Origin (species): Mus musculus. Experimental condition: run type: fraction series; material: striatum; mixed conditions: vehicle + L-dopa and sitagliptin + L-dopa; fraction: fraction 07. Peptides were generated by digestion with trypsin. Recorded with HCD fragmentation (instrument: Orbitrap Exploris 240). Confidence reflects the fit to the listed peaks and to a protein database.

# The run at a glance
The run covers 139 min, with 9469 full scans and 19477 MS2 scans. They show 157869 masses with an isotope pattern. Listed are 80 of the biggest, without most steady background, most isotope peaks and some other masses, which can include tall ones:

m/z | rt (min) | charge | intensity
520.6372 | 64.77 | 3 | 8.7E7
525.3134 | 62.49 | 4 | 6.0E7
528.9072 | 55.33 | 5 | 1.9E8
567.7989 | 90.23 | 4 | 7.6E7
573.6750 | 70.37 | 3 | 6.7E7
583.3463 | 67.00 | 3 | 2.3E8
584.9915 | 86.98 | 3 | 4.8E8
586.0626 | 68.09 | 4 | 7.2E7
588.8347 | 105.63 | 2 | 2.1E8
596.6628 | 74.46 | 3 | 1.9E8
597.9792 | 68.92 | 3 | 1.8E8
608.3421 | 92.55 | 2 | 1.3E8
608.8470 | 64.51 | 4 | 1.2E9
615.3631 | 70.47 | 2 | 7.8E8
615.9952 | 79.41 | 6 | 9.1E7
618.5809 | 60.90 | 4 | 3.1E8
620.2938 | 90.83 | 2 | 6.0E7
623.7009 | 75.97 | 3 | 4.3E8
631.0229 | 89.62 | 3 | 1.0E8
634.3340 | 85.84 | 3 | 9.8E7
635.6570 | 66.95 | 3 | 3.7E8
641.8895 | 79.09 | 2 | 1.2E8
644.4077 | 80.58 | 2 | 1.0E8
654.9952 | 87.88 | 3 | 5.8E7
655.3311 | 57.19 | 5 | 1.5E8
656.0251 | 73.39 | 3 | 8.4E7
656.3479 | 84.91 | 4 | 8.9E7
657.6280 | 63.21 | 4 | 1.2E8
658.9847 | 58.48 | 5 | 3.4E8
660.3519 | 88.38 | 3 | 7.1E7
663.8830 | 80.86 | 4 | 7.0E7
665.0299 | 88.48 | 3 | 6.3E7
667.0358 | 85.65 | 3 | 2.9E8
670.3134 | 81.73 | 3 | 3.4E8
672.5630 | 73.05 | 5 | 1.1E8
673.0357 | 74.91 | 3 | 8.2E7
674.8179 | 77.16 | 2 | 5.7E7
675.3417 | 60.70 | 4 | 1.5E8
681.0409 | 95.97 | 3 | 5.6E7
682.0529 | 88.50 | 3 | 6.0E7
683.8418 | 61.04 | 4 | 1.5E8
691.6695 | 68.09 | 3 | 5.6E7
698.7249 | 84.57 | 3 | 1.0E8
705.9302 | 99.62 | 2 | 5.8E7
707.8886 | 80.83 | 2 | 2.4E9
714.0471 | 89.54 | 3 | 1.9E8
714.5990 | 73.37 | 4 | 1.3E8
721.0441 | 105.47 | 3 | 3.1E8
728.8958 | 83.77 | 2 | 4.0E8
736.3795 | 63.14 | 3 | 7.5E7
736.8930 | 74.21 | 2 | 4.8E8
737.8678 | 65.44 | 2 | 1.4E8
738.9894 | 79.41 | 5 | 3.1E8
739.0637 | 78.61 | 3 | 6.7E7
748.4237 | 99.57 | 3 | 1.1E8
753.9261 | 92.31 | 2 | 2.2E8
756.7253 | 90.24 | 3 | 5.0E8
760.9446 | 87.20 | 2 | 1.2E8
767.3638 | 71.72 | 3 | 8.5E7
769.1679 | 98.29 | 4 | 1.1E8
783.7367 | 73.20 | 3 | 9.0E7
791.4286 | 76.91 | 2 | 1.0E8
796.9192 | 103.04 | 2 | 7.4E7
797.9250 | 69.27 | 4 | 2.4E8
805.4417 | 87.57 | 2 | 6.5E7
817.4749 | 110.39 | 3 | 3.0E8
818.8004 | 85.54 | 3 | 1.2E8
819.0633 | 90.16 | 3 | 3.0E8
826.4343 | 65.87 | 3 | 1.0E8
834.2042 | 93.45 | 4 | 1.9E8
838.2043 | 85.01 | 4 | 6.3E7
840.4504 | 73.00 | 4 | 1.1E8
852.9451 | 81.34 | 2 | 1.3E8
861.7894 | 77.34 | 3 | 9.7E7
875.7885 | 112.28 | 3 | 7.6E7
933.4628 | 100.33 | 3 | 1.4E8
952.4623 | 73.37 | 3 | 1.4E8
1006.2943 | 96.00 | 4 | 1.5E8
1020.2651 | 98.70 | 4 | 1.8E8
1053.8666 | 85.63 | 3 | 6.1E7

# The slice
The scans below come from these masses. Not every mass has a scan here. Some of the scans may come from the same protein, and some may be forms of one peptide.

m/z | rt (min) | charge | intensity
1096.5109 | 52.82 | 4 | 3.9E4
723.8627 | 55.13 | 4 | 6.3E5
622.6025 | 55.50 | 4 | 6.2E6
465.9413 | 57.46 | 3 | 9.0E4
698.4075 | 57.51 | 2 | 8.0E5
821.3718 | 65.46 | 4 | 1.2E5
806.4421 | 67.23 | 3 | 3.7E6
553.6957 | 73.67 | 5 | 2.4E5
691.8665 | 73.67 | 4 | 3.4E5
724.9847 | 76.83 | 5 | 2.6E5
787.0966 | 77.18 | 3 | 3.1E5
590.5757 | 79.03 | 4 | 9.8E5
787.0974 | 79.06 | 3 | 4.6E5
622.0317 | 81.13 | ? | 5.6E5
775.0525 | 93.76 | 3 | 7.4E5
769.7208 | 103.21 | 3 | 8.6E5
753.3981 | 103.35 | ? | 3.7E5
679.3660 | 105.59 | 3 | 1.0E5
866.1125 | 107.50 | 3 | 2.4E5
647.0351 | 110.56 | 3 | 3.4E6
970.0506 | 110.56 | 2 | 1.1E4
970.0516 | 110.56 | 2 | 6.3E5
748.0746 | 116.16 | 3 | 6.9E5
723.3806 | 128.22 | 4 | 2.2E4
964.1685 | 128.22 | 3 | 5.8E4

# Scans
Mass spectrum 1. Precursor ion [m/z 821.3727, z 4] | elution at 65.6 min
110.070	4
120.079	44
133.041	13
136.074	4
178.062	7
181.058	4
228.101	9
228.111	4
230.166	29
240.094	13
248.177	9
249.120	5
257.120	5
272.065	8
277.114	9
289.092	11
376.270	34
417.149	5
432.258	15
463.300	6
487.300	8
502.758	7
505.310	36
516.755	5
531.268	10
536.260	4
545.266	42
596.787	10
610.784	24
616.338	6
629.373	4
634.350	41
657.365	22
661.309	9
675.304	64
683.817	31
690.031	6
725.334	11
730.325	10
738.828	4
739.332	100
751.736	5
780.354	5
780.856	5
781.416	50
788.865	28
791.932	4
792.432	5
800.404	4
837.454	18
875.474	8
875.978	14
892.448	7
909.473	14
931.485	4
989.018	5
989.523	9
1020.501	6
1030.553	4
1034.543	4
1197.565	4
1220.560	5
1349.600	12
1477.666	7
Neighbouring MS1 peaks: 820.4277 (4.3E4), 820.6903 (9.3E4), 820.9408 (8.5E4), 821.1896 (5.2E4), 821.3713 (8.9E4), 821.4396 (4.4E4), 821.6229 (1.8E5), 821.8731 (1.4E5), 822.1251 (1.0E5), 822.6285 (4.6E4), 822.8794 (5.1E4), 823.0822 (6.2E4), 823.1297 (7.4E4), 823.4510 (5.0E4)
What it could be: no confident match

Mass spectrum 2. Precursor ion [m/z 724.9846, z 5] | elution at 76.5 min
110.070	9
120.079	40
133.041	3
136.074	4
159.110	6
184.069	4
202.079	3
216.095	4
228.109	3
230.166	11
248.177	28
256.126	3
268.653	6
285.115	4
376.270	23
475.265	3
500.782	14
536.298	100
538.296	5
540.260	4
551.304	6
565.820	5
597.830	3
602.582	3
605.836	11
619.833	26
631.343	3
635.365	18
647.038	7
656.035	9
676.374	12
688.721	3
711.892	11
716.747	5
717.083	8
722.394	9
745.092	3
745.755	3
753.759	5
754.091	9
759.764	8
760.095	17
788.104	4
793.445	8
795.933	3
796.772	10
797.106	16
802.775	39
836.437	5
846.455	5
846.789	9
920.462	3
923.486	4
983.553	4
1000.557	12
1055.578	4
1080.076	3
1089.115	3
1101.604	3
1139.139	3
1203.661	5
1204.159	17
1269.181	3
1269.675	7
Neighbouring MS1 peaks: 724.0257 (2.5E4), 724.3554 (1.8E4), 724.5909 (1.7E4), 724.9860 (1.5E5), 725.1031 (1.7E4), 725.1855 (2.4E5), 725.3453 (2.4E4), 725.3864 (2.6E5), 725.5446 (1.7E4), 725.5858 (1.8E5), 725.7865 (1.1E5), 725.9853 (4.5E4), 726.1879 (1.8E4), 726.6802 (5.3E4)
What it could be: no confident match

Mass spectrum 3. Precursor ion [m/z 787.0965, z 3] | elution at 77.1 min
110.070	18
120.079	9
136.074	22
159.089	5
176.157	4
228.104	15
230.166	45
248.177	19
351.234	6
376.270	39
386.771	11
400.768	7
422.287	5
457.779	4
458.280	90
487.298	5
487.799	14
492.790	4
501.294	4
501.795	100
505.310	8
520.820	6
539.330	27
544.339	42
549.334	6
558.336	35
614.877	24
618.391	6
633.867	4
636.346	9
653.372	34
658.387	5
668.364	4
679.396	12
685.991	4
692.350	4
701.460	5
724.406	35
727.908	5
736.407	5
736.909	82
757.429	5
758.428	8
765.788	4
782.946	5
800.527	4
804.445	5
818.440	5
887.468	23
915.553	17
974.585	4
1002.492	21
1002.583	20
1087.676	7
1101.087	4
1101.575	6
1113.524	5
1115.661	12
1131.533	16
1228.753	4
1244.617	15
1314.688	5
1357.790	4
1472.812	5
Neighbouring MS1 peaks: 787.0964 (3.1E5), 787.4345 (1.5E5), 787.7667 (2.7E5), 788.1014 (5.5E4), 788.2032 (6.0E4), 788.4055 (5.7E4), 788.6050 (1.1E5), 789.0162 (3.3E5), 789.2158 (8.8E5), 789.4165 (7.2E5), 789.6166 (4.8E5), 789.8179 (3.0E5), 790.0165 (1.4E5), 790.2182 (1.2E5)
What it could be:
  [TMT6plex]-K[TMT6plex]NVDSILEDYANYK[TMT6plex] | 0.99
From: Mortality factor 4-like protein 1 (Morf4l1, P60762)
Assigned peaks:
110.070	18	?
120.079	9	?
136.074	22	immonium Y
159.089	5	?
176.157	4	?
228.104	15	?
230.166	45	tag ion
248.177	19	?
351.234	6	b2 2+
376.270	39	y1
386.771	11	?
400.768	7	b3 2+
422.287	5	?
457.779	4	?
458.280	90	b4 2+
487.298	5	?
487.799	14	?
492.790	4	b5-H2O 2+
501.294	4	?
501.795	100	b5 2+
505.310	8	?
520.820	6	?
539.330	27	y2
544.339	42	?
549.334	6	b6-H2O 2+
558.336	35	b6 2+
614.877	24	b7 2+
618.391	6	?
633.867	4	?
636.346	9	y3-NH3
653.372	34	y3
658.387	5	?
668.364	4	?
679.396	12	b8 2+
685.991	4	?
692.350	4	?
701.460	5	b2
724.406	35	y4
727.908	5	b9-H2O 2+
736.407	5	?
736.909	82	b9 2+
757.429	5	?
758.428	8	?
765.788	4	?
782.946	5	?
800.527	4	b3
804.445	5	?
818.440	5	b10 2+
887.468	23	y5
915.553	17	b4
974.585	4	a5
1002.492	21	y6
1002.583	20	b5
1087.676	7	a6
1101.087	4	?
1101.575	6	?
1113.524	5	y7-H2O
1115.661	12	b6
1131.533	16	y7
1228.753	4	b7
1244.617	15	y8
1314.688	5	?
1357.790	4	b8
1472.812	5	b9

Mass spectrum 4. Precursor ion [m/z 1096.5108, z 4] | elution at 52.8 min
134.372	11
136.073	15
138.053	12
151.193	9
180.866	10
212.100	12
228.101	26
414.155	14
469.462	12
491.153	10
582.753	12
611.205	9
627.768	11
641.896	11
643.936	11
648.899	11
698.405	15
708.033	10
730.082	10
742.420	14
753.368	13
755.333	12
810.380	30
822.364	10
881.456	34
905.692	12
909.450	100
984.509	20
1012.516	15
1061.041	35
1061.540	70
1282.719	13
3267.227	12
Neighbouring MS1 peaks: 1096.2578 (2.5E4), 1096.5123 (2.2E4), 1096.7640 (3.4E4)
What it could be:
  [TMT6plex]-EHQEGVPNSDEGYWDSTTPGPEEESISNSSSSK[TMT6plex]K[TMT6plex] at M+1 | 0.50
  [TMT6plex]-EHQEGVPN[Deamidated]SDEGYWDSTTPGPEEESISNSSSSK[TMT6plex]K[TMT6plex] | 0.10
From: APC membrane recruitment protein 2 (Amer2, Q8CCJ4), if the peptide is right
Assigned peaks for the first candidate:
134.372	11	?
136.073	15	immonium Y
138.053	12	?
151.193	9	?
180.866	10	?
212.100	12	?
228.101	26	?
414.155	14	int(PNSD)
469.462	12	?
491.153	10	?
582.753	12	?
611.205	9	?
627.768	11	?
641.896	11	?
643.936	11	?
648.899	11	?
698.405	15	y9 2+
708.033	10	?
730.082	10	?
742.420	14	?
753.368	13	b4
755.333	12	?
810.380	30	b5
822.364	10	?
881.456	34	a6
905.692	12	?
909.450	100	b6
984.509	20	?
1012.516	15	y15 2+
1061.041	35	y16 2+
1061.540	70	y16 2+ isotope
1282.719	13	y8
3267.227	12	?

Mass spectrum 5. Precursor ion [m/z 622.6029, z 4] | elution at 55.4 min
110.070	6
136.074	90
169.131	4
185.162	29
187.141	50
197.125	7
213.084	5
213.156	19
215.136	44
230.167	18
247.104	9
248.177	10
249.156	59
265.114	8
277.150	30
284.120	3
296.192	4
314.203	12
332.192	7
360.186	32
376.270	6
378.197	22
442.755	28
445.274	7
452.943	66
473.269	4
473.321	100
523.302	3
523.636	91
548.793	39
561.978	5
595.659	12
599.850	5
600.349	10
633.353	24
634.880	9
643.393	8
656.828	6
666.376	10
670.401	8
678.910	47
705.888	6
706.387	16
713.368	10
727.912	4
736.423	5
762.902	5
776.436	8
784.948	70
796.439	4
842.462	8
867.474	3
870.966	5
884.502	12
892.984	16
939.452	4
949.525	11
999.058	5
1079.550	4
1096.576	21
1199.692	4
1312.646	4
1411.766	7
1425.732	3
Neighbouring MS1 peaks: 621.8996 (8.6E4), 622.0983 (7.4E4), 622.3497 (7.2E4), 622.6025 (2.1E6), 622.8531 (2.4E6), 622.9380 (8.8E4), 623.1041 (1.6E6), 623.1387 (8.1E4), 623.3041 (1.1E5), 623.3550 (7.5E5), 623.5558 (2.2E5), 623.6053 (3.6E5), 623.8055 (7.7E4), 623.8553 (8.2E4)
What it could be:
  LYTLVLTDPDAPSRK[TMT6plex]DPK[TMT6plex] | 0.99
From: Phosphatidylethanolamine-binding protein 1 (Pebp1, P70296)
Assigned peaks:
110.070	6	?
136.074	90	immonium Y
169.131	4	?
185.162	29	int(LV-CO)
187.141	50	int(TL-CO)
197.125	7	int(TL-H2O)
213.084	5	int(DP)
213.156	19	int(LV)
215.136	44	int(TL)
230.167	18	tag ion
247.104	9	int(YT-H2O)
248.177	10	?
249.156	59	a2
265.114	8	int(YT)
277.150	30	b2
284.120	3	int(PDA)
296.192	4	int(TLV-H2O)
314.203	12	int(TLV)
332.192	7	?
360.186	32	b3-H2O
376.270	6	y1
378.197	22	b3
442.755	28	?
445.274	7	?
452.943	66	y8 3+
473.269	4	b4-H2O
473.321	100	y2
523.302	3	?
523.636	91	y10 3+
548.793	39	?
561.978	5	y11 3+
595.659	12	y12 3+
599.850	5	?
600.349	10	?
633.353	24	y13 3+
634.880	9	y7-NH3 2+
643.393	8	y7 2+
656.828	6	?
666.376	10	y14 3+
670.401	8	y8-NH3 2+
678.910	47	y8 2+
705.888	6	?
706.387	16	?
713.368	10	?
727.912	4	y9-NH3 2+
736.423	5	y9 2+
762.902	5	b14-H2O 2+
776.436	8	y10-NH3 2+
784.948	70	y10 2+
796.439	4	?
842.462	8	y11 2+
867.474	3	?
870.966	5	?
884.502	12	?
892.984	16	y12 2+
939.452	4	?
949.525	11	y13 2+
999.058	5	y14 2+
1079.550	4	?
1096.576	21	?
1199.692	4	?
1312.646	4	?
1411.766	7	?
1425.732	3	?

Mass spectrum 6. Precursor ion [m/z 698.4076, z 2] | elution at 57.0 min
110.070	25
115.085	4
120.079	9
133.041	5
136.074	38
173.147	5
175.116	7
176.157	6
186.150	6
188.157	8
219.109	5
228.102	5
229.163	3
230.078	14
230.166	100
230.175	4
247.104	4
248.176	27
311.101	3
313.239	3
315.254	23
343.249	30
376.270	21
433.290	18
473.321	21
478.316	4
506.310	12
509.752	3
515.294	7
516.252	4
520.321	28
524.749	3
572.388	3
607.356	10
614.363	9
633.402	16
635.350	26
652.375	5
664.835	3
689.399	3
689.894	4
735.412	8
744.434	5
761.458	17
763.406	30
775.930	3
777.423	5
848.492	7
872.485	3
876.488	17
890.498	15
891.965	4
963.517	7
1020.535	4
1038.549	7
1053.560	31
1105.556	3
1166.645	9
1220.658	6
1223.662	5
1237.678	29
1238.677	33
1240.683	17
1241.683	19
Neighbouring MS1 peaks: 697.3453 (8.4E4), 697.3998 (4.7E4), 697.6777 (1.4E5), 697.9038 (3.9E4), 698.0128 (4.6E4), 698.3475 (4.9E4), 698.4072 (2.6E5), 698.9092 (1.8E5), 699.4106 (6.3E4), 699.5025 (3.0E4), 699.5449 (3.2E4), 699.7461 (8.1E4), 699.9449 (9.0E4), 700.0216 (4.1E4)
What it could be:
  [TMT6plex]-LYEQLSGK[TMT6plex] | 0.99
From: Phosphatidylethanolamine-binding protein 1 (Pebp1, P70296)
Assigned peaks:
110.070	25	?
115.085	4	?
120.079	9	?
133.041	5	?
136.074	38	immonium Y
173.147	5	?
175.116	7	?
176.157	6	?
186.150	6	?
188.157	8	?
219.109	5	?
228.102	5	?
229.163	3	?
230.078	14	?
230.166	100	tag ion
230.175	4	?
247.104	4	?
248.176	27	?
311.101	3	?
313.239	3	?
315.254	23	a1
343.249	30	b1
376.270	21	y1
433.290	18	y2
473.321	21	?
478.316	4	a2
506.310	12	b2
509.752	3	?
515.294	7	?
516.252	4	?
520.321	28	y3
524.749	3	?
572.388	3	?
607.356	10	a3
614.363	9	?
633.402	16	y4
635.350	26	b3
652.375	5	?
664.835	3	?
689.399	3	precursor-H2O 2+
689.894	4	precursor-NH3 2+
735.412	8	a4
744.434	5	y5-NH3
761.458	17	y5
763.406	30	b4
775.930	3	?
777.423	5	?
848.492	7	a5
872.485	3	y6-H2O
876.488	17	b5
890.498	15	y6
891.965	4	?
963.517	7	b6
1020.535	4	b7
1038.549	7	?
1053.560	31	y7
1105.556	3	?
1166.645	9	?
1220.658	6	?
1223.662	5	?
1237.678	29	?
1238.677	33	?
1240.683	17	?
1241.683	19	?

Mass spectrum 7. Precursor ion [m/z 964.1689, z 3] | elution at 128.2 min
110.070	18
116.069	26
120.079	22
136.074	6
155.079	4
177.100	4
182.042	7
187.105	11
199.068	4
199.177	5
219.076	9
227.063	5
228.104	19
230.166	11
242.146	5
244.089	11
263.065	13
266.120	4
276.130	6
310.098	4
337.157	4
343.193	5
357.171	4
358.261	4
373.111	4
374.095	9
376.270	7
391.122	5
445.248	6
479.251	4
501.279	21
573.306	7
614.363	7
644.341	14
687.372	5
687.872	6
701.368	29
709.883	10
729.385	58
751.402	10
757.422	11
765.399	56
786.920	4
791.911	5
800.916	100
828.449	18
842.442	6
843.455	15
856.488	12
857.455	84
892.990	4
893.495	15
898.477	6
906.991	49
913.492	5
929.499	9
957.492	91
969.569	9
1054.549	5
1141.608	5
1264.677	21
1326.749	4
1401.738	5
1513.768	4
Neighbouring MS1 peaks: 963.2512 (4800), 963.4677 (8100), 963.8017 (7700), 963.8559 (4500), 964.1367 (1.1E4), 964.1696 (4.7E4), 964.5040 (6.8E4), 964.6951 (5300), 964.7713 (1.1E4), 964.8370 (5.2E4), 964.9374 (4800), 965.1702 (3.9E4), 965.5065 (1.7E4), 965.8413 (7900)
What it could be:
  [TMT6plex]-GVDIDVEPPLHQALVLLQDM[Oxidation]AGFAP | 0.99
From: F-box/LRR-repeat protein 15 (Fbxl15, Q91W61)
Assigned peaks:
110.070	18	immonium H
116.069	26	y1
120.079	22	immonium F
136.074	6	?
155.079	4	?
177.100	4	?
182.042	7	?
187.105	11	y2
199.068	4	?
199.177	5	?
219.076	9	int(M[Oxidation]A)
227.063	5	?
228.104	19	?
230.166	11	tag ion
242.146	5	int(LQ)
244.089	11	int(QD)
263.065	13	int(DM[Oxidation])
266.120	4	int(HQ)
276.130	6	int(AGF)
310.098	4	?
337.157	4	int(HQA)
343.193	5	?
357.171	4	int(LQD)
358.261	4	a2
373.111	4	?
374.095	9	?
376.270	7	?
391.122	5	int(QDM[Oxidation])
445.248	6	int(PPLH)
479.251	4	?
501.279	21	b3
573.306	7	int(PPLHQ)
614.363	7	b4
644.341	14	int(PPLHQA)
687.372	5	?
687.872	6	?
701.368	29	b11 2+
709.883	10	?
729.385	58	b5
751.402	10	?
757.422	11	?
765.399	56	b12 2+
786.920	4	?
791.911	5	b13-H2O 2+
800.916	100	b13 2+
828.449	18	b6
842.442	6	?
843.455	15	?
856.488	12	?
857.455	84	b14 2+
892.990	4	?
893.495	15	?
898.477	6	b15-NH3 2+
906.991	49	b15 2+
913.492	5	?
929.499	9	a7
957.492	91	b7
969.569	9	?
1054.549	5	b8
1141.608	5	b19 2+
1264.677	21	b10
1326.749	4	?
1401.738	5	b11
1513.768	4	?

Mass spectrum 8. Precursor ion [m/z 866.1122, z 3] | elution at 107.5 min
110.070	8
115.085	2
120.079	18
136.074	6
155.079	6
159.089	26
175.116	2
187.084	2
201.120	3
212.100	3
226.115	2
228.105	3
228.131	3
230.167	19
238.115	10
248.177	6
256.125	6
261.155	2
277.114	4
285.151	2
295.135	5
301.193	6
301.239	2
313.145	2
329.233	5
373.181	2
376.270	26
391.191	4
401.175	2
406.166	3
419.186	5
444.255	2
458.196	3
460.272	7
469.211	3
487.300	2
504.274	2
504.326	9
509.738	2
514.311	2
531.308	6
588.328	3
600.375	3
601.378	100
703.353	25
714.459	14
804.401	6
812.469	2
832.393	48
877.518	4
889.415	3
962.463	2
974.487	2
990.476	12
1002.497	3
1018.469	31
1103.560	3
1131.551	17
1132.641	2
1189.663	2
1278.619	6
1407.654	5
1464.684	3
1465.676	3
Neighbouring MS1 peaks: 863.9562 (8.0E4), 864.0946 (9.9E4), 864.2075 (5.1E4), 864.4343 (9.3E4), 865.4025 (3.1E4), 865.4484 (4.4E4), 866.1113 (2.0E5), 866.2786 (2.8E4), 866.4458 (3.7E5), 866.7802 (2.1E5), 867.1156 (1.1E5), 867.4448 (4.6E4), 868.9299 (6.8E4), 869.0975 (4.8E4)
What it could be:
  [TMT6plex]-VMAGDEWLFEGPGTYIPQK[TMT6plex] | 0.99
From: Major vault protein (Mvp, Q9EQK5)
Assigned peaks:
110.070	8	?
115.085	2	?
120.079	18	immonium F
136.074	6	immonium Y
155.079	6	int(GP)
159.089	26	immonium W
175.116	2	?
187.084	2	?
201.120	3	?
212.100	3	int(GPG)
226.115	2	int(PQ)
228.105	3	?
228.131	3	?
230.167	19	tag ion
238.115	10	int(PGT-H2O)
248.177	6	?
256.125	6	int(PGT)
261.155	2	int(LF)
277.114	4	int(FE)
285.151	2	?
295.135	5	?
301.193	6	y3 2+
301.239	2	a1
313.145	2	int(GPGT)
329.233	5	b1
373.181	2	?
376.270	26	y1
391.191	4	?
401.175	2	?
406.166	3	?
419.186	5	int(PGTY)
444.255	2	?
458.196	3	?
460.272	7	b2
469.211	3	?
487.300	2	y2-NH3
504.274	2	?
504.326	9	y2
509.738	2	?
514.311	2	?
531.308	6	b3
588.328	3	b4
600.375	3	?
601.378	100	y3
703.353	25	b5
714.459	14	y4
804.401	6	a6
812.469	2	?
832.393	48	b6
877.518	4	y5
889.415	3	?
962.463	2	?
974.487	2	?
990.476	12	a7
1002.497	3	?
1018.469	31	b7
1103.560	3	a8
1131.551	17	b8
1132.641	2	y8
1189.663	2	y9
1278.619	6	b9
1407.654	5	b10
1464.684	3	b11
1465.676	3	b11 isotope

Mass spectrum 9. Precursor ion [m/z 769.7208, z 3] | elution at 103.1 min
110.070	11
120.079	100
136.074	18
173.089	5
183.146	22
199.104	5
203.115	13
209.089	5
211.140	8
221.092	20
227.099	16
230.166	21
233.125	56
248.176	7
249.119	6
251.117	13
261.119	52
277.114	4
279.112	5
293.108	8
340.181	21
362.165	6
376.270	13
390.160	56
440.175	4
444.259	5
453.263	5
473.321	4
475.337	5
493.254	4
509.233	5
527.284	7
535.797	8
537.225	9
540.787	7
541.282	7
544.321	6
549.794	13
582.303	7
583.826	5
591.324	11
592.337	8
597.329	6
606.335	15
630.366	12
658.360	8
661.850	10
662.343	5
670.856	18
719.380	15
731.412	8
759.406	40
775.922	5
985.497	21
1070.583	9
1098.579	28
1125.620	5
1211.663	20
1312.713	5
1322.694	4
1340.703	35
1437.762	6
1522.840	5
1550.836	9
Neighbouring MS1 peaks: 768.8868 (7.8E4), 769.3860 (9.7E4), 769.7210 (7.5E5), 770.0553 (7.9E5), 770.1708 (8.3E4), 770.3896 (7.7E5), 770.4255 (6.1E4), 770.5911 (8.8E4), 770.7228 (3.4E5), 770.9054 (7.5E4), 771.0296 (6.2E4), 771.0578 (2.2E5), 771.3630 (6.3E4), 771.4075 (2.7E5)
What it could be:
  TNGK[TMT6plex]EPELLEPIPYEFMA | 0.99
From: Large ribosomal subunit protein eL21 (Rpl21, O09167)
Assigned peaks:
110.070	11	?
120.079	100	immonium F
136.074	18	immonium Y
173.089	5	?
183.146	22	int(PI-CO)
199.104	5	int(EP-CO)
203.115	13	?
209.089	5	int(EP-H2O)
211.140	8	int(PI)
221.092	20	y2
227.099	16	int(EP)
230.166	21	tag ion
233.125	56	int(PY-CO)
248.176	7	?
249.119	6	int(EF-CO)
251.117	13	int(FM-CO)
261.119	52	int(PY)
277.114	4	int(EF)
279.112	5	int(FM)
293.108	8	int(YE)
340.181	21	int(PEL)
362.165	6	?
376.270	13	?
390.160	56	int(PYE)
440.175	4	int(YEF)
444.259	5	?
453.263	5	int(PELL)
473.321	4	?
475.337	5	?
493.254	4	b7 2+
509.233	5	?
527.284	7	?
535.797	8	?
537.225	9	int(PYEF)
540.787	7	b8-H2O 2+
541.282	7	b8-NH3 2+
544.321	6	int(GK[TMT6plex]E)
549.794	13	b8 2+
582.303	7	int(PELLE)
583.826	5	?
591.324	11	?
592.337	8	?
597.329	6	b9-H2O 2+
606.335	15	b9 2+
630.366	12	b4
658.360	8	int(NGK[TMT6plex]E)
661.850	10	b10-H2O 2+
662.343	5	b10-NH3 2+
670.856	18	b10 2+
719.380	15	b11 2+
731.412	8	a5
759.406	40	b5
775.922	5	b12 2+
985.497	21	b7
1070.583	9	a8
1098.579	28	b8
1125.620	5	?
1211.663	20	b9
1312.713	5	a10
1322.694	4	b10-H2O
1340.703	35	b10
1437.762	6	b11
1522.840	5	a12
1550.836	9	b12

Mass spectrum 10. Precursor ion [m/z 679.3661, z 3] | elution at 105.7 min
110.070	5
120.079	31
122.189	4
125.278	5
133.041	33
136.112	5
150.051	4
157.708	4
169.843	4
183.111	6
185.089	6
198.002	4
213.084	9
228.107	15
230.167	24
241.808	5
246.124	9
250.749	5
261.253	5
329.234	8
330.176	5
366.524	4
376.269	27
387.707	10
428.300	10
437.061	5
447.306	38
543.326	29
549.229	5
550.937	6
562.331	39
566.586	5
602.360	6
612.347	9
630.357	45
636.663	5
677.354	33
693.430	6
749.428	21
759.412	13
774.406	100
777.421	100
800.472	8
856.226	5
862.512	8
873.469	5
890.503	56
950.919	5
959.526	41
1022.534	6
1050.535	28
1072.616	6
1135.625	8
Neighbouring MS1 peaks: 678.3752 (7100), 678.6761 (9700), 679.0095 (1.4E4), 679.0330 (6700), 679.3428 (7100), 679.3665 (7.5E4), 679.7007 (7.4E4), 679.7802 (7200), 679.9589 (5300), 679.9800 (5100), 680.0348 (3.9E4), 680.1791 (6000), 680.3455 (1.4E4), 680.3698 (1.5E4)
What it could be:
  [TMT6plex]-VVN[Deamidated]SFLC[Carbamidomethyl]LVPDDAK[TMT6plex] | 0.99
From: FHF complex subunit HOOK interacting protein 2A (Fhip2a, Q8CDM8)
Assigned peaks:
110.070	5	?
120.079	31	immonium F
122.189	4	?
125.278	5	?
133.041	33	immonium C(cam)
136.112	5	?
150.051	4	?
157.708	4	?
169.843	4	?
183.111	6	?
185.089	6	int(PD-CO)
198.002	4	?
213.084	9	int(PD)
228.107	15	?
230.167	24	tag ion
241.808	5	?
246.124	9	?
250.749	5	?
261.253	5	?
329.234	8	b1
330.176	5	y4-H2O 2+
366.524	4	?
376.269	27	y1
387.707	10	y5 2+
428.300	10	b2
437.061	5	?
447.306	38	y2
543.326	29	b3
549.229	5	?
550.937	6	?
562.331	39	y3
566.586	5	?
602.360	6	a4
612.347	9	b4-H2O
630.357	45	b4
636.663	5	?
677.354	33	y4
693.430	6	?
749.428	21	a5
759.412	13	b5-H2O
774.406	100	y5
777.421	100	b5
800.472	8	?
856.226	5	?
862.512	8	a6
873.469	5	y6
890.503	56	b6
950.919	5	?
959.526	41	?
1022.534	6	a7
1050.535	28	b7
1072.616	6	?
1135.625	8	?

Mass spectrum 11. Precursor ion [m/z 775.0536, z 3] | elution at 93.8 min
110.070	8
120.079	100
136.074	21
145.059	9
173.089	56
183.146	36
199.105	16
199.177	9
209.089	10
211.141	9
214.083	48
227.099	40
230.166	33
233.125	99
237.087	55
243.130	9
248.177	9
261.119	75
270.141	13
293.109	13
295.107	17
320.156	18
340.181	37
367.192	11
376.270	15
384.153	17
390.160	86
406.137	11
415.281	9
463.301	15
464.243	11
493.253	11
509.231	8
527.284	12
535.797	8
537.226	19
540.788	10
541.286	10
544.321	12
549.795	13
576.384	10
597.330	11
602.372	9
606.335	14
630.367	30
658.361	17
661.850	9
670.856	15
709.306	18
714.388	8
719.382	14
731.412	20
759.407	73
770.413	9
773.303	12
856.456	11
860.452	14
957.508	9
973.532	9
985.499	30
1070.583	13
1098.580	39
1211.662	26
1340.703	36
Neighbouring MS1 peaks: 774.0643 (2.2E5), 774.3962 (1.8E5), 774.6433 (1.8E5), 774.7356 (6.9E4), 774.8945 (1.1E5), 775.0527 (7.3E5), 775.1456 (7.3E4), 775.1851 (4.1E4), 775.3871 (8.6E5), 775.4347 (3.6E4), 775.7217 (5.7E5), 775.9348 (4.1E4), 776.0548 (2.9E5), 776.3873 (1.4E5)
Against scan 9, this peptide measures about 16.00 Da heavier. Recurring here: that scan's b7 2+, b8, b8 2+, b9, b9 2+, b10, b10 2+ and b11 2+. Moved by the same mass: that scan's y2 to 237.087.
What it could be:
  TNGK[TMT6plex]EPELLEPIPYEFM[Oxidation]A | 0.99
From: Large ribosomal subunit protein eL21 (Rpl21, O09167)
Assigned peaks:
110.070	8	?
120.079	100	immonium F
136.074	21	immonium Y
145.059	9	?
173.089	56	y2-CH4SO
183.146	36	?
199.105	16	?
199.177	9	?
209.089	10	?
211.141	9	?
214.083	48	?
227.099	40	?
230.166	33	tag ion
233.125	99	?
237.087	55	y2
243.130	9	?
248.177	9	?
261.119	75	?
270.141	13	?
293.109	13	?
295.107	17	?
320.156	18	y3-CH4SO
340.181	37	int(PEL)
367.192	11	?
376.270	15	?
384.153	17	y3
390.160	86	int(PYE)
406.137	11	?
415.281	9	?
463.301	15	?
464.243	11	?
493.253	11	b7 2+
509.231	8	?
527.284	12	?
535.797	8	?
537.226	19	int(PYEF)
540.788	10	b8-H2O 2+
541.286	10	b8-NH3 2+
544.321	12	int(GK[TMT6plex]E)
549.795	13	b8 2+
576.384	10	?
597.330	11	b9-H2O 2+
602.372	9	a4
606.335	14	b9 2+
630.367	30	b4
658.361	17	int(NGK[TMT6plex]E)
661.850	9	b10-H2O 2+
670.856	15	b10 2+
709.306	18	y6-CH4SO
714.388	8	?
719.382	14	b11 2+
731.412	20	a5
759.407	73	b5
770.413	9	?
773.303	12	y6
856.456	11	b6
860.452	14	?
957.508	9	a7
973.532	9	?
985.499	30	b7
1070.583	13	a8
1098.580	39	b8
1211.662	26	b9
1340.703	36	b10

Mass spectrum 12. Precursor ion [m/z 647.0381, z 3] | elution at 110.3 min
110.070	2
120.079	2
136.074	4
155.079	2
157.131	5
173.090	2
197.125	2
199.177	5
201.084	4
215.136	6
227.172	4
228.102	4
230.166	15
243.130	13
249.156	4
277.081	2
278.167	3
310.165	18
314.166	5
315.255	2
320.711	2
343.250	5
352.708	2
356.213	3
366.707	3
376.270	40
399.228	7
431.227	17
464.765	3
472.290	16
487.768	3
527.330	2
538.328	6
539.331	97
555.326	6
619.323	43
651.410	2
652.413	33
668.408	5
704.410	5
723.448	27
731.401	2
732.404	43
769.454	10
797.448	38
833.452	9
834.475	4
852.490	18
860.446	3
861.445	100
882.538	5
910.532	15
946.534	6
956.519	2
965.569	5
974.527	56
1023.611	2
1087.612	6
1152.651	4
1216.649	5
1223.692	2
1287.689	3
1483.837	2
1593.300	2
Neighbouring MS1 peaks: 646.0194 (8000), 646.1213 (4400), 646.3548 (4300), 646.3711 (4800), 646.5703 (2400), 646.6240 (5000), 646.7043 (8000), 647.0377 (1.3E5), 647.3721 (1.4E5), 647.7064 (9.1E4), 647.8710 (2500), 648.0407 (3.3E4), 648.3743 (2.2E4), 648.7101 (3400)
What it could be:
  [TMT6plex]-LEM[Oxidation]LEIIEAIYK[TMT6plex] | 0.99
From: Hippocalcin-like protein 4 (Hpcal4, Q8BGZ1)
Assigned peaks:
110.070	2	?
120.079	2	?
136.074	4	immonium Y
155.079	2	?
157.131	5	?
173.090	2	int(EA-CO)
197.125	2	?
199.177	5	int(II-CO)
201.084	4	int(EA)
215.136	6	int(LE-CO)
227.172	4	int(II)
228.102	4	?
230.166	15	tag ion
243.130	13	int(LE)
249.156	4	?
277.081	2	int(EM[Oxidation])
278.167	3	?
310.165	18	?
314.166	5	int(IEA)
315.255	2	a1
320.711	2	?
343.250	5	b1
352.708	2	?
356.213	3	int(LEI)
366.707	3	?
376.270	40	y1
399.228	7	?
431.227	17	?
464.765	3	?
472.290	16	b2
487.768	3	?
527.330	2	?
538.328	6	?
539.331	97	y2
555.326	6	b3-CH4SO
619.323	43	b3
651.410	2	?
652.413	33	y3
668.408	5	b4-CH4SO
704.410	5	a4
723.448	27	y4
731.401	2	?
732.404	43	b4
769.454	10	?
797.448	38	b5-CH4SO
833.452	9	a5
834.475	4	y5-H2O
852.490	18	y5
860.446	3	?
861.445	100	b5
882.538	5	?
910.532	15	b6-CH4SO
946.534	6	a6
956.519	2	b6-H2O
965.569	5	y6
974.527	56	b6
1023.611	2	b7-CH4SO
1087.612	6	b7
1152.651	4	b8-CH4SO
1216.649	5	b8
1223.692	2	b9-CH4SO
1287.689	3	b9
1483.837	2	?
1593.300	2	?

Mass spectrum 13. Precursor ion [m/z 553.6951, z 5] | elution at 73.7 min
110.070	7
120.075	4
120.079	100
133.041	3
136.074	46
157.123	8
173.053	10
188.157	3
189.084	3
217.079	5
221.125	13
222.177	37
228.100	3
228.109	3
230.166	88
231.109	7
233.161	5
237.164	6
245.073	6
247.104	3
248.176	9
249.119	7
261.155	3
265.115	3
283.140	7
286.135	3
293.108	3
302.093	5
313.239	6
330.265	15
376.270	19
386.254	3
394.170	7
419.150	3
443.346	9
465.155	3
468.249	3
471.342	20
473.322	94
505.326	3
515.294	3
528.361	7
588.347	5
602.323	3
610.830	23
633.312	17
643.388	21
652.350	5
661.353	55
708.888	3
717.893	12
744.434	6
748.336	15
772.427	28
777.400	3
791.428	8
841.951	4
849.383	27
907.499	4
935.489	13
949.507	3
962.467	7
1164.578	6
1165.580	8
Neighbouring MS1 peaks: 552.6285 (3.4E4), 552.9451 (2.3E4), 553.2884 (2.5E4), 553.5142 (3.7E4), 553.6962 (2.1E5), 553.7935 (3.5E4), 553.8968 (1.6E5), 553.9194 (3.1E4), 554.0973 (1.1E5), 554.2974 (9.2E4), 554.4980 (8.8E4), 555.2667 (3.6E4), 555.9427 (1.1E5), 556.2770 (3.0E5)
What it could be:
  K[TMT6plex]IGDEYFTFITDC[Carbamidomethyl]K[TMT6plex]DPK[TMT6plex] | 0.99
From: T-complex protein 1 subunit gamma (Cct3, P80318)
Assigned peaks:
110.070	7	?
120.075	4	?
120.079	100	immonium F
133.041	3	immonium C(cam)
136.074	46	immonium Y
157.123	8	?
173.053	10	int(GD)
188.157	3	?
189.084	3	int(TD-CO)
217.079	5	int(TD)
221.125	13	int(FT-CO)
222.177	37	?
228.100	3	?
228.109	3	?
230.166	88	tag ion
231.109	7	int(FT-H2O)
233.161	5	int(FI-CO)
237.164	6	y2 2+
245.073	6	int(DE)
247.104	3	?
248.176	9	?
249.119	7	int(FT)
261.155	3	int(FI)
265.115	3	int(EY-CO)
283.140	7	?
286.135	3	int(IGD)
293.108	3	int(EY)
302.093	5	int(GDE)
313.239	6	?
330.265	15	a1
376.270	19	y1
386.254	3	?
394.170	7	?
419.150	3	?
443.346	9	a2
465.155	3	int(GDEY)
468.249	3	b6 2+
471.342	20	b2
473.322	94	y2
505.326	3	?
515.294	3	?
528.361	7	b3
588.347	5	y3
602.323	3	y6-NH3 2+
610.830	23	y6 2+
633.312	17	int(DC[Carbamidomethyl]K[TMT6plex])
643.388	21	b4
652.350	5	y7-H2O 2+
661.353	55	y7 2+
708.888	3	y8-H2O 2+
717.893	12	y8 2+
744.434	6	a5
748.336	15	int(DC[Carbamidomethyl]K[TMT6plex]D)
772.427	28	b5
777.400	3	?
791.428	8	y9 2+
841.951	4	y10 2+
849.383	27	?
907.499	4	a6
935.489	13	b6
949.507	3	?
962.467	7	?
1164.578	6	?
1165.580	8	?

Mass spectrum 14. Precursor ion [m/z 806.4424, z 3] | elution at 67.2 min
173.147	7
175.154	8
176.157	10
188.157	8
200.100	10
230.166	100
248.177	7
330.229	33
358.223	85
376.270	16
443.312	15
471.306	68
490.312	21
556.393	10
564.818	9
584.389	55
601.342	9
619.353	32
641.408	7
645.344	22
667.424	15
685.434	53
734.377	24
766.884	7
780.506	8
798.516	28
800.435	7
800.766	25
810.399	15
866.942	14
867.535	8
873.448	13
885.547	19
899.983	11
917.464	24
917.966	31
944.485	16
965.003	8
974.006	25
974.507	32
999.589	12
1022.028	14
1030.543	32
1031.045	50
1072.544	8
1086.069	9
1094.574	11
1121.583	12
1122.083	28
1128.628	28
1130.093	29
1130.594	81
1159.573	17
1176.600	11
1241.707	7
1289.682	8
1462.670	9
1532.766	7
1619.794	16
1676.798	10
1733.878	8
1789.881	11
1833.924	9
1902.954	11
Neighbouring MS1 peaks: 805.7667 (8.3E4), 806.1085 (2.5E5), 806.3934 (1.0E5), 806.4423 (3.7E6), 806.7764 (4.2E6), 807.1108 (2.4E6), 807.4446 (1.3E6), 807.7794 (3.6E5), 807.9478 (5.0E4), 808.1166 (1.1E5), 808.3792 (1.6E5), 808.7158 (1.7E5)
What it could be:
  [TMT6plex]-QLLTLSNELSQARDENK[TMT6plex] | 0.99
From: Ezrin (Ezr, P26040)
Assigned peaks:
173.147	7	?
175.154	8	?
176.157	10	?
188.157	8	?
200.100	10	int(QA)
230.166	100	tag ion
248.177	7	?
330.229	33	a1
358.223	85	b1
376.270	16	y1
443.312	15	a2
471.306	68	b2
490.312	21	y2
556.393	10	a3
564.818	9	?
584.389	55	b3
601.342	9	y3-H2O
619.353	32	y3
641.408	7	?
645.344	22	y9 2+
667.424	15	b4-H2O
685.434	53	b4
734.377	24	y4
766.884	7	y11 2+
780.506	8	b5-H2O
798.516	28	b5
800.435	7	precursor-H2O 3+
800.766	25	precursor-NH3 3+
810.399	15	y12 2+
866.942	14	y13 2+
867.535	8	b6-H2O
873.448	13	y5-NH3
885.547	19	b6
899.983	11	b14 2+
917.464	24	y14 2+
917.966	31	y14 2+ isotope
944.485	16	y6-NH3
965.003	8	y15-H2O 2+
974.006	25	y15 2+
974.507	32	y15 2+ isotope
999.589	12	b7
1022.028	14	y16-NH3 2+
1030.543	32	y16 2+
1031.045	50	y16 2+ isotope
1072.544	8	y7-NH3
1086.069	9	?
1094.574	11	?
1121.583	12	?
1122.083	28	?
1128.628	28	b8
1130.093	29	?
1130.594	81	?
1159.573	17	y8-NH3
1176.600	11	y8
1241.707	7	b9
1289.682	8	y9
1462.670	9	?
1532.766	7	y11
1619.794	16	y12
1676.798	10	?
1733.878	8	?
1789.881	11	?
1833.924	9	y14
1902.954	11	?

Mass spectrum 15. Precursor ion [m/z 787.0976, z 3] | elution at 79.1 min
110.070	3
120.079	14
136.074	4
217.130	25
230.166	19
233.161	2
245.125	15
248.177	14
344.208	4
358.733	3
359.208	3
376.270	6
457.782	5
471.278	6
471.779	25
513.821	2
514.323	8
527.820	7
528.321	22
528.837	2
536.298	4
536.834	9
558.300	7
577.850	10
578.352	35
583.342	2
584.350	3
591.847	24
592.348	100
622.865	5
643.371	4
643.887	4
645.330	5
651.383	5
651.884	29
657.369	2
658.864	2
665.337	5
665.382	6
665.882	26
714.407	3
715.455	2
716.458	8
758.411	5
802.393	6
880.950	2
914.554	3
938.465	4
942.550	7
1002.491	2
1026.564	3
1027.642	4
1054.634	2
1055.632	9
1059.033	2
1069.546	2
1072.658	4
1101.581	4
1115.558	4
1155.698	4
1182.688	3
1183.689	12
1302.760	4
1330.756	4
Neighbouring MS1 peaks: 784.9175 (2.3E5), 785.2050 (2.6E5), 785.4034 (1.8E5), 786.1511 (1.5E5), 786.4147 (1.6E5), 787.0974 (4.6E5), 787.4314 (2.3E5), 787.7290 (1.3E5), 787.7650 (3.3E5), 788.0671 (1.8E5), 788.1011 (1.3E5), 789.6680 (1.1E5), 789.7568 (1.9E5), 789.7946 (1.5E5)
What it could be:
  [TMT6plex]-NVDSILEDYANYK[TMT6plex]K[TMT6plex] | 0.90
From: Mortality factor 4-like protein 1 (Morf4l1, P60762)
Assigned peaks:
110.070	3	?
120.079	14	?
136.074	4	immonium Y
217.130	25	?
230.166	19	tag ion
233.161	2	?
245.125	15	?
248.177	14	?
344.208	4	b1
358.733	3	?
359.208	3	?
376.270	6	y1
457.782	5	?
471.278	6	?
471.779	25	?
513.821	2	?
514.323	8	?
527.820	7	?
528.321	22	?
528.837	2	?
536.298	4	?
536.834	9	?
558.300	7	b3
577.850	10	?
578.352	35	?
583.342	2	?
584.350	3	?
591.847	24	?
592.348	100	?
622.865	5	y6 2+
643.371	4	?
643.887	4	?
645.330	5	b4
651.383	5	?
651.884	29	?
657.369	2	?
658.864	2	?
665.337	5	?
665.382	6	?
665.882	26	?
714.407	3	?
715.455	2	?
716.458	8	?
758.411	5	b5
802.393	6	?
880.950	2	?
914.554	3	?
938.465	4	?
942.550	7	?
1002.491	2	?
1026.564	3	?
1027.642	4	?
1054.634	2	?
1055.632	9	?
1059.033	2	?
1069.546	2	?
1072.658	4	?
1101.581	4	?
1115.558	4	b8
1155.698	4	?
1182.688	3	?
1183.689	12	?
1302.760	4	?
1330.756	4	?

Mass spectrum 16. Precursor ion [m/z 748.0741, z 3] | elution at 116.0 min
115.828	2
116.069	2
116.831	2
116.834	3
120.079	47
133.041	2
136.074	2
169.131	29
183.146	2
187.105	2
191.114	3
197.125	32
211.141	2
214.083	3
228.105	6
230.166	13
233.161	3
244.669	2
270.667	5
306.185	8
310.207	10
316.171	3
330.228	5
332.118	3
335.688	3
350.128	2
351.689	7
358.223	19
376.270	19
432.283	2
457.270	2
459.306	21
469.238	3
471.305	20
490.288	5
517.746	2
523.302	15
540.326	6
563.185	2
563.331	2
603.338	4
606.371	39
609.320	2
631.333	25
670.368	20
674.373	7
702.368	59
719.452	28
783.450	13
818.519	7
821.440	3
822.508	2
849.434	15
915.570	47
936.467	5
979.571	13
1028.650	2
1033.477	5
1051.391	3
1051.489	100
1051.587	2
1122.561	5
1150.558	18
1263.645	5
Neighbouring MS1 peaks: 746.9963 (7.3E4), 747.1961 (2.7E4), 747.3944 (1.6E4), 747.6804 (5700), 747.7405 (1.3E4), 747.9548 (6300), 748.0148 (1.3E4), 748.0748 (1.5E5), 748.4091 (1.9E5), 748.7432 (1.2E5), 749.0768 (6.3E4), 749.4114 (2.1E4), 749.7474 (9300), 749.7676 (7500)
What it could be:
  [TMT6plex]-QIC[Carbamidomethyl]AFSDVLPVLFM[Oxidation]K[TMT6plex] | 0.99
From: Protein AAR2 homolog (Aar2, Q9D2V5)
Assigned peaks:
115.828	2	?
116.069	2	?
116.831	2	?
116.834	3	?
120.079	47	immonium F
133.041	2	immonium C(cam)
136.074	2	?
169.131	29	int(PV-CO)
183.146	2	int(LP-CO)
187.105	2	?
191.114	3	?
197.125	32	int(PV)
211.141	2	int(LP)
214.083	3	?
228.105	6	?
230.166	13	tag ion
233.161	3	?
244.669	2	?
270.667	5	?
306.185	8	?
310.207	10	int(VLP)
316.171	3	?
330.228	5	a1
332.118	3	int(FSD-H2O)
335.688	3	y3 2+
350.128	2	int(FSD)
351.689	7	?
358.223	19	b1
376.270	19	y1
432.283	2	?
457.270	2	int(PVLF)
459.306	21	y2-CH4SO
469.238	3	?
471.305	20	b2
490.288	5	y6 2+
517.746	2	?
523.302	15	y2
540.326	6	?
563.185	2	?
563.331	2	?
603.338	4	a3
606.371	39	y3-CH4SO
609.320	2	?
631.333	25	b3
670.368	20	y3
674.373	7	a4
702.368	59	b4
719.452	28	y4-CH4SO
783.450	13	y4
818.519	7	y5-CH4SO
821.440	3	a5
822.508	2	?
849.434	15	b5
915.570	47	y6-CH4SO
936.467	5	b6
979.571	13	y6
1028.650	2	y7-CH4SO
1033.477	5	b7-H2O
1051.391	3	?
1051.489	100	b7
1051.587	2	?
1122.561	5	a8
1150.558	18	b8
1263.645	5	b9

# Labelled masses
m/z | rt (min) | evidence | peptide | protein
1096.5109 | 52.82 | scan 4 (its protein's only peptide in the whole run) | [TMT6plex]-EHQEGVPNSDEGYWDSTTPGPEEESISNSSSSK[TMT6plex]K[TMT6plex] at M+1 (only a guess) | Amer2, if the peptide is right (rests on one peptide)
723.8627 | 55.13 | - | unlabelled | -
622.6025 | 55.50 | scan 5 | LYTLVLTDPDAPSRK[TMT6plex]DPK[TMT6plex] | Pebp1
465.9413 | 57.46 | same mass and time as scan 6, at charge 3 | [TMT6plex]-LYEQLSGK[TMT6plex] | Pebp1
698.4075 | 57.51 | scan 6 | [TMT6plex]-LYEQLSGK[TMT6plex] | Pebp1
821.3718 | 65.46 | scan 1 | unlabelled | -
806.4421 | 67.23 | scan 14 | [TMT6plex]-QLLTLSNELSQARDENK[TMT6plex] | Ezr
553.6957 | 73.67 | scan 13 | K[TMT6plex]IGDEYFTFITDC[Carbamidomethyl]K[TMT6plex]DPK[TMT6plex] | Cct3
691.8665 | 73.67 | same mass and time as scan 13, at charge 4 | K[TMT6plex]IGDEYFTFITDC[Carbamidomethyl]K[TMT6plex]DPK[TMT6plex] | Cct3
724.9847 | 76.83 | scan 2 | unlabelled | -
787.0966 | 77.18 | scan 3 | [TMT6plex]-K[TMT6plex]NVDSILEDYANYK[TMT6plex] | Morf4l1
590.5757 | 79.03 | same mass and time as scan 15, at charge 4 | [TMT6plex]-NVDSILEDYANYK[TMT6plex]K[TMT6plex] | Morf4l1
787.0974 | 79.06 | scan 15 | [TMT6plex]-NVDSILEDYANYK[TMT6plex]K[TMT6plex] | Morf4l1
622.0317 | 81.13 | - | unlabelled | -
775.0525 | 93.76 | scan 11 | TNGK[TMT6plex]EPELLEPIPYEFM[Oxidation]A | Rpl21
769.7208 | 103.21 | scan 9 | TNGK[TMT6plex]EPELLEPIPYEFMA | Rpl21
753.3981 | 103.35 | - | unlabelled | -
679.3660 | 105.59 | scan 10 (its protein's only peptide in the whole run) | [TMT6plex]-VVN[Deamidated]SFLC[Carbamidomethyl]LVPDDAK[TMT6plex] | Fhip2a (rests on one peptide)
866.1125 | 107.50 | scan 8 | [TMT6plex]-VMAGDEWLFEGPGTYIPQK[TMT6plex] | Mvp
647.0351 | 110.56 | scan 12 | [TMT6plex]-LEM[Oxidation]LEIIEAIYK[TMT6plex] | Hpcal4
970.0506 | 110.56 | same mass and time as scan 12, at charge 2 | [TMT6plex]-LEM[Oxidation]LEIIEAIYK[TMT6plex] | Hpcal4
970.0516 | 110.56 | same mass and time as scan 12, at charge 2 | [TMT6plex]-LEM[Oxidation]LEIIEAIYK[TMT6plex] | Hpcal4
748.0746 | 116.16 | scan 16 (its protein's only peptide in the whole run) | [TMT6plex]-QIC[Carbamidomethyl]AFSDVLPVLFM[Oxidation]K[TMT6plex] | Aar2 (rests on one peptide)
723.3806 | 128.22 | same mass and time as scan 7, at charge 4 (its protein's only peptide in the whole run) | [TMT6plex]-GVDIDVEPPLHQALVLLQDM[Oxidation]AGFAP | Fbxl15 (rests on one peptide)
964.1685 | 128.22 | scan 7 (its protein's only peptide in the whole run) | [TMT6plex]-GVDIDVEPPLHQALVLLQDM[Oxidation]AGFAP | Fbxl15 (rests on one peptide)

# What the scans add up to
- Scans 3 and 15: 2 peptides of Mortality factor 4-like protein 1 (Morf4l1, P60762). These scans cover residues 227-241 of its 362 residues.
- Scans 5 and 6: 2 peptides of Phosphatidylethanolamine-binding protein 1 (Pebp1, P70296). These scans cover residues 63-80 and 180-187 of its 187 residues.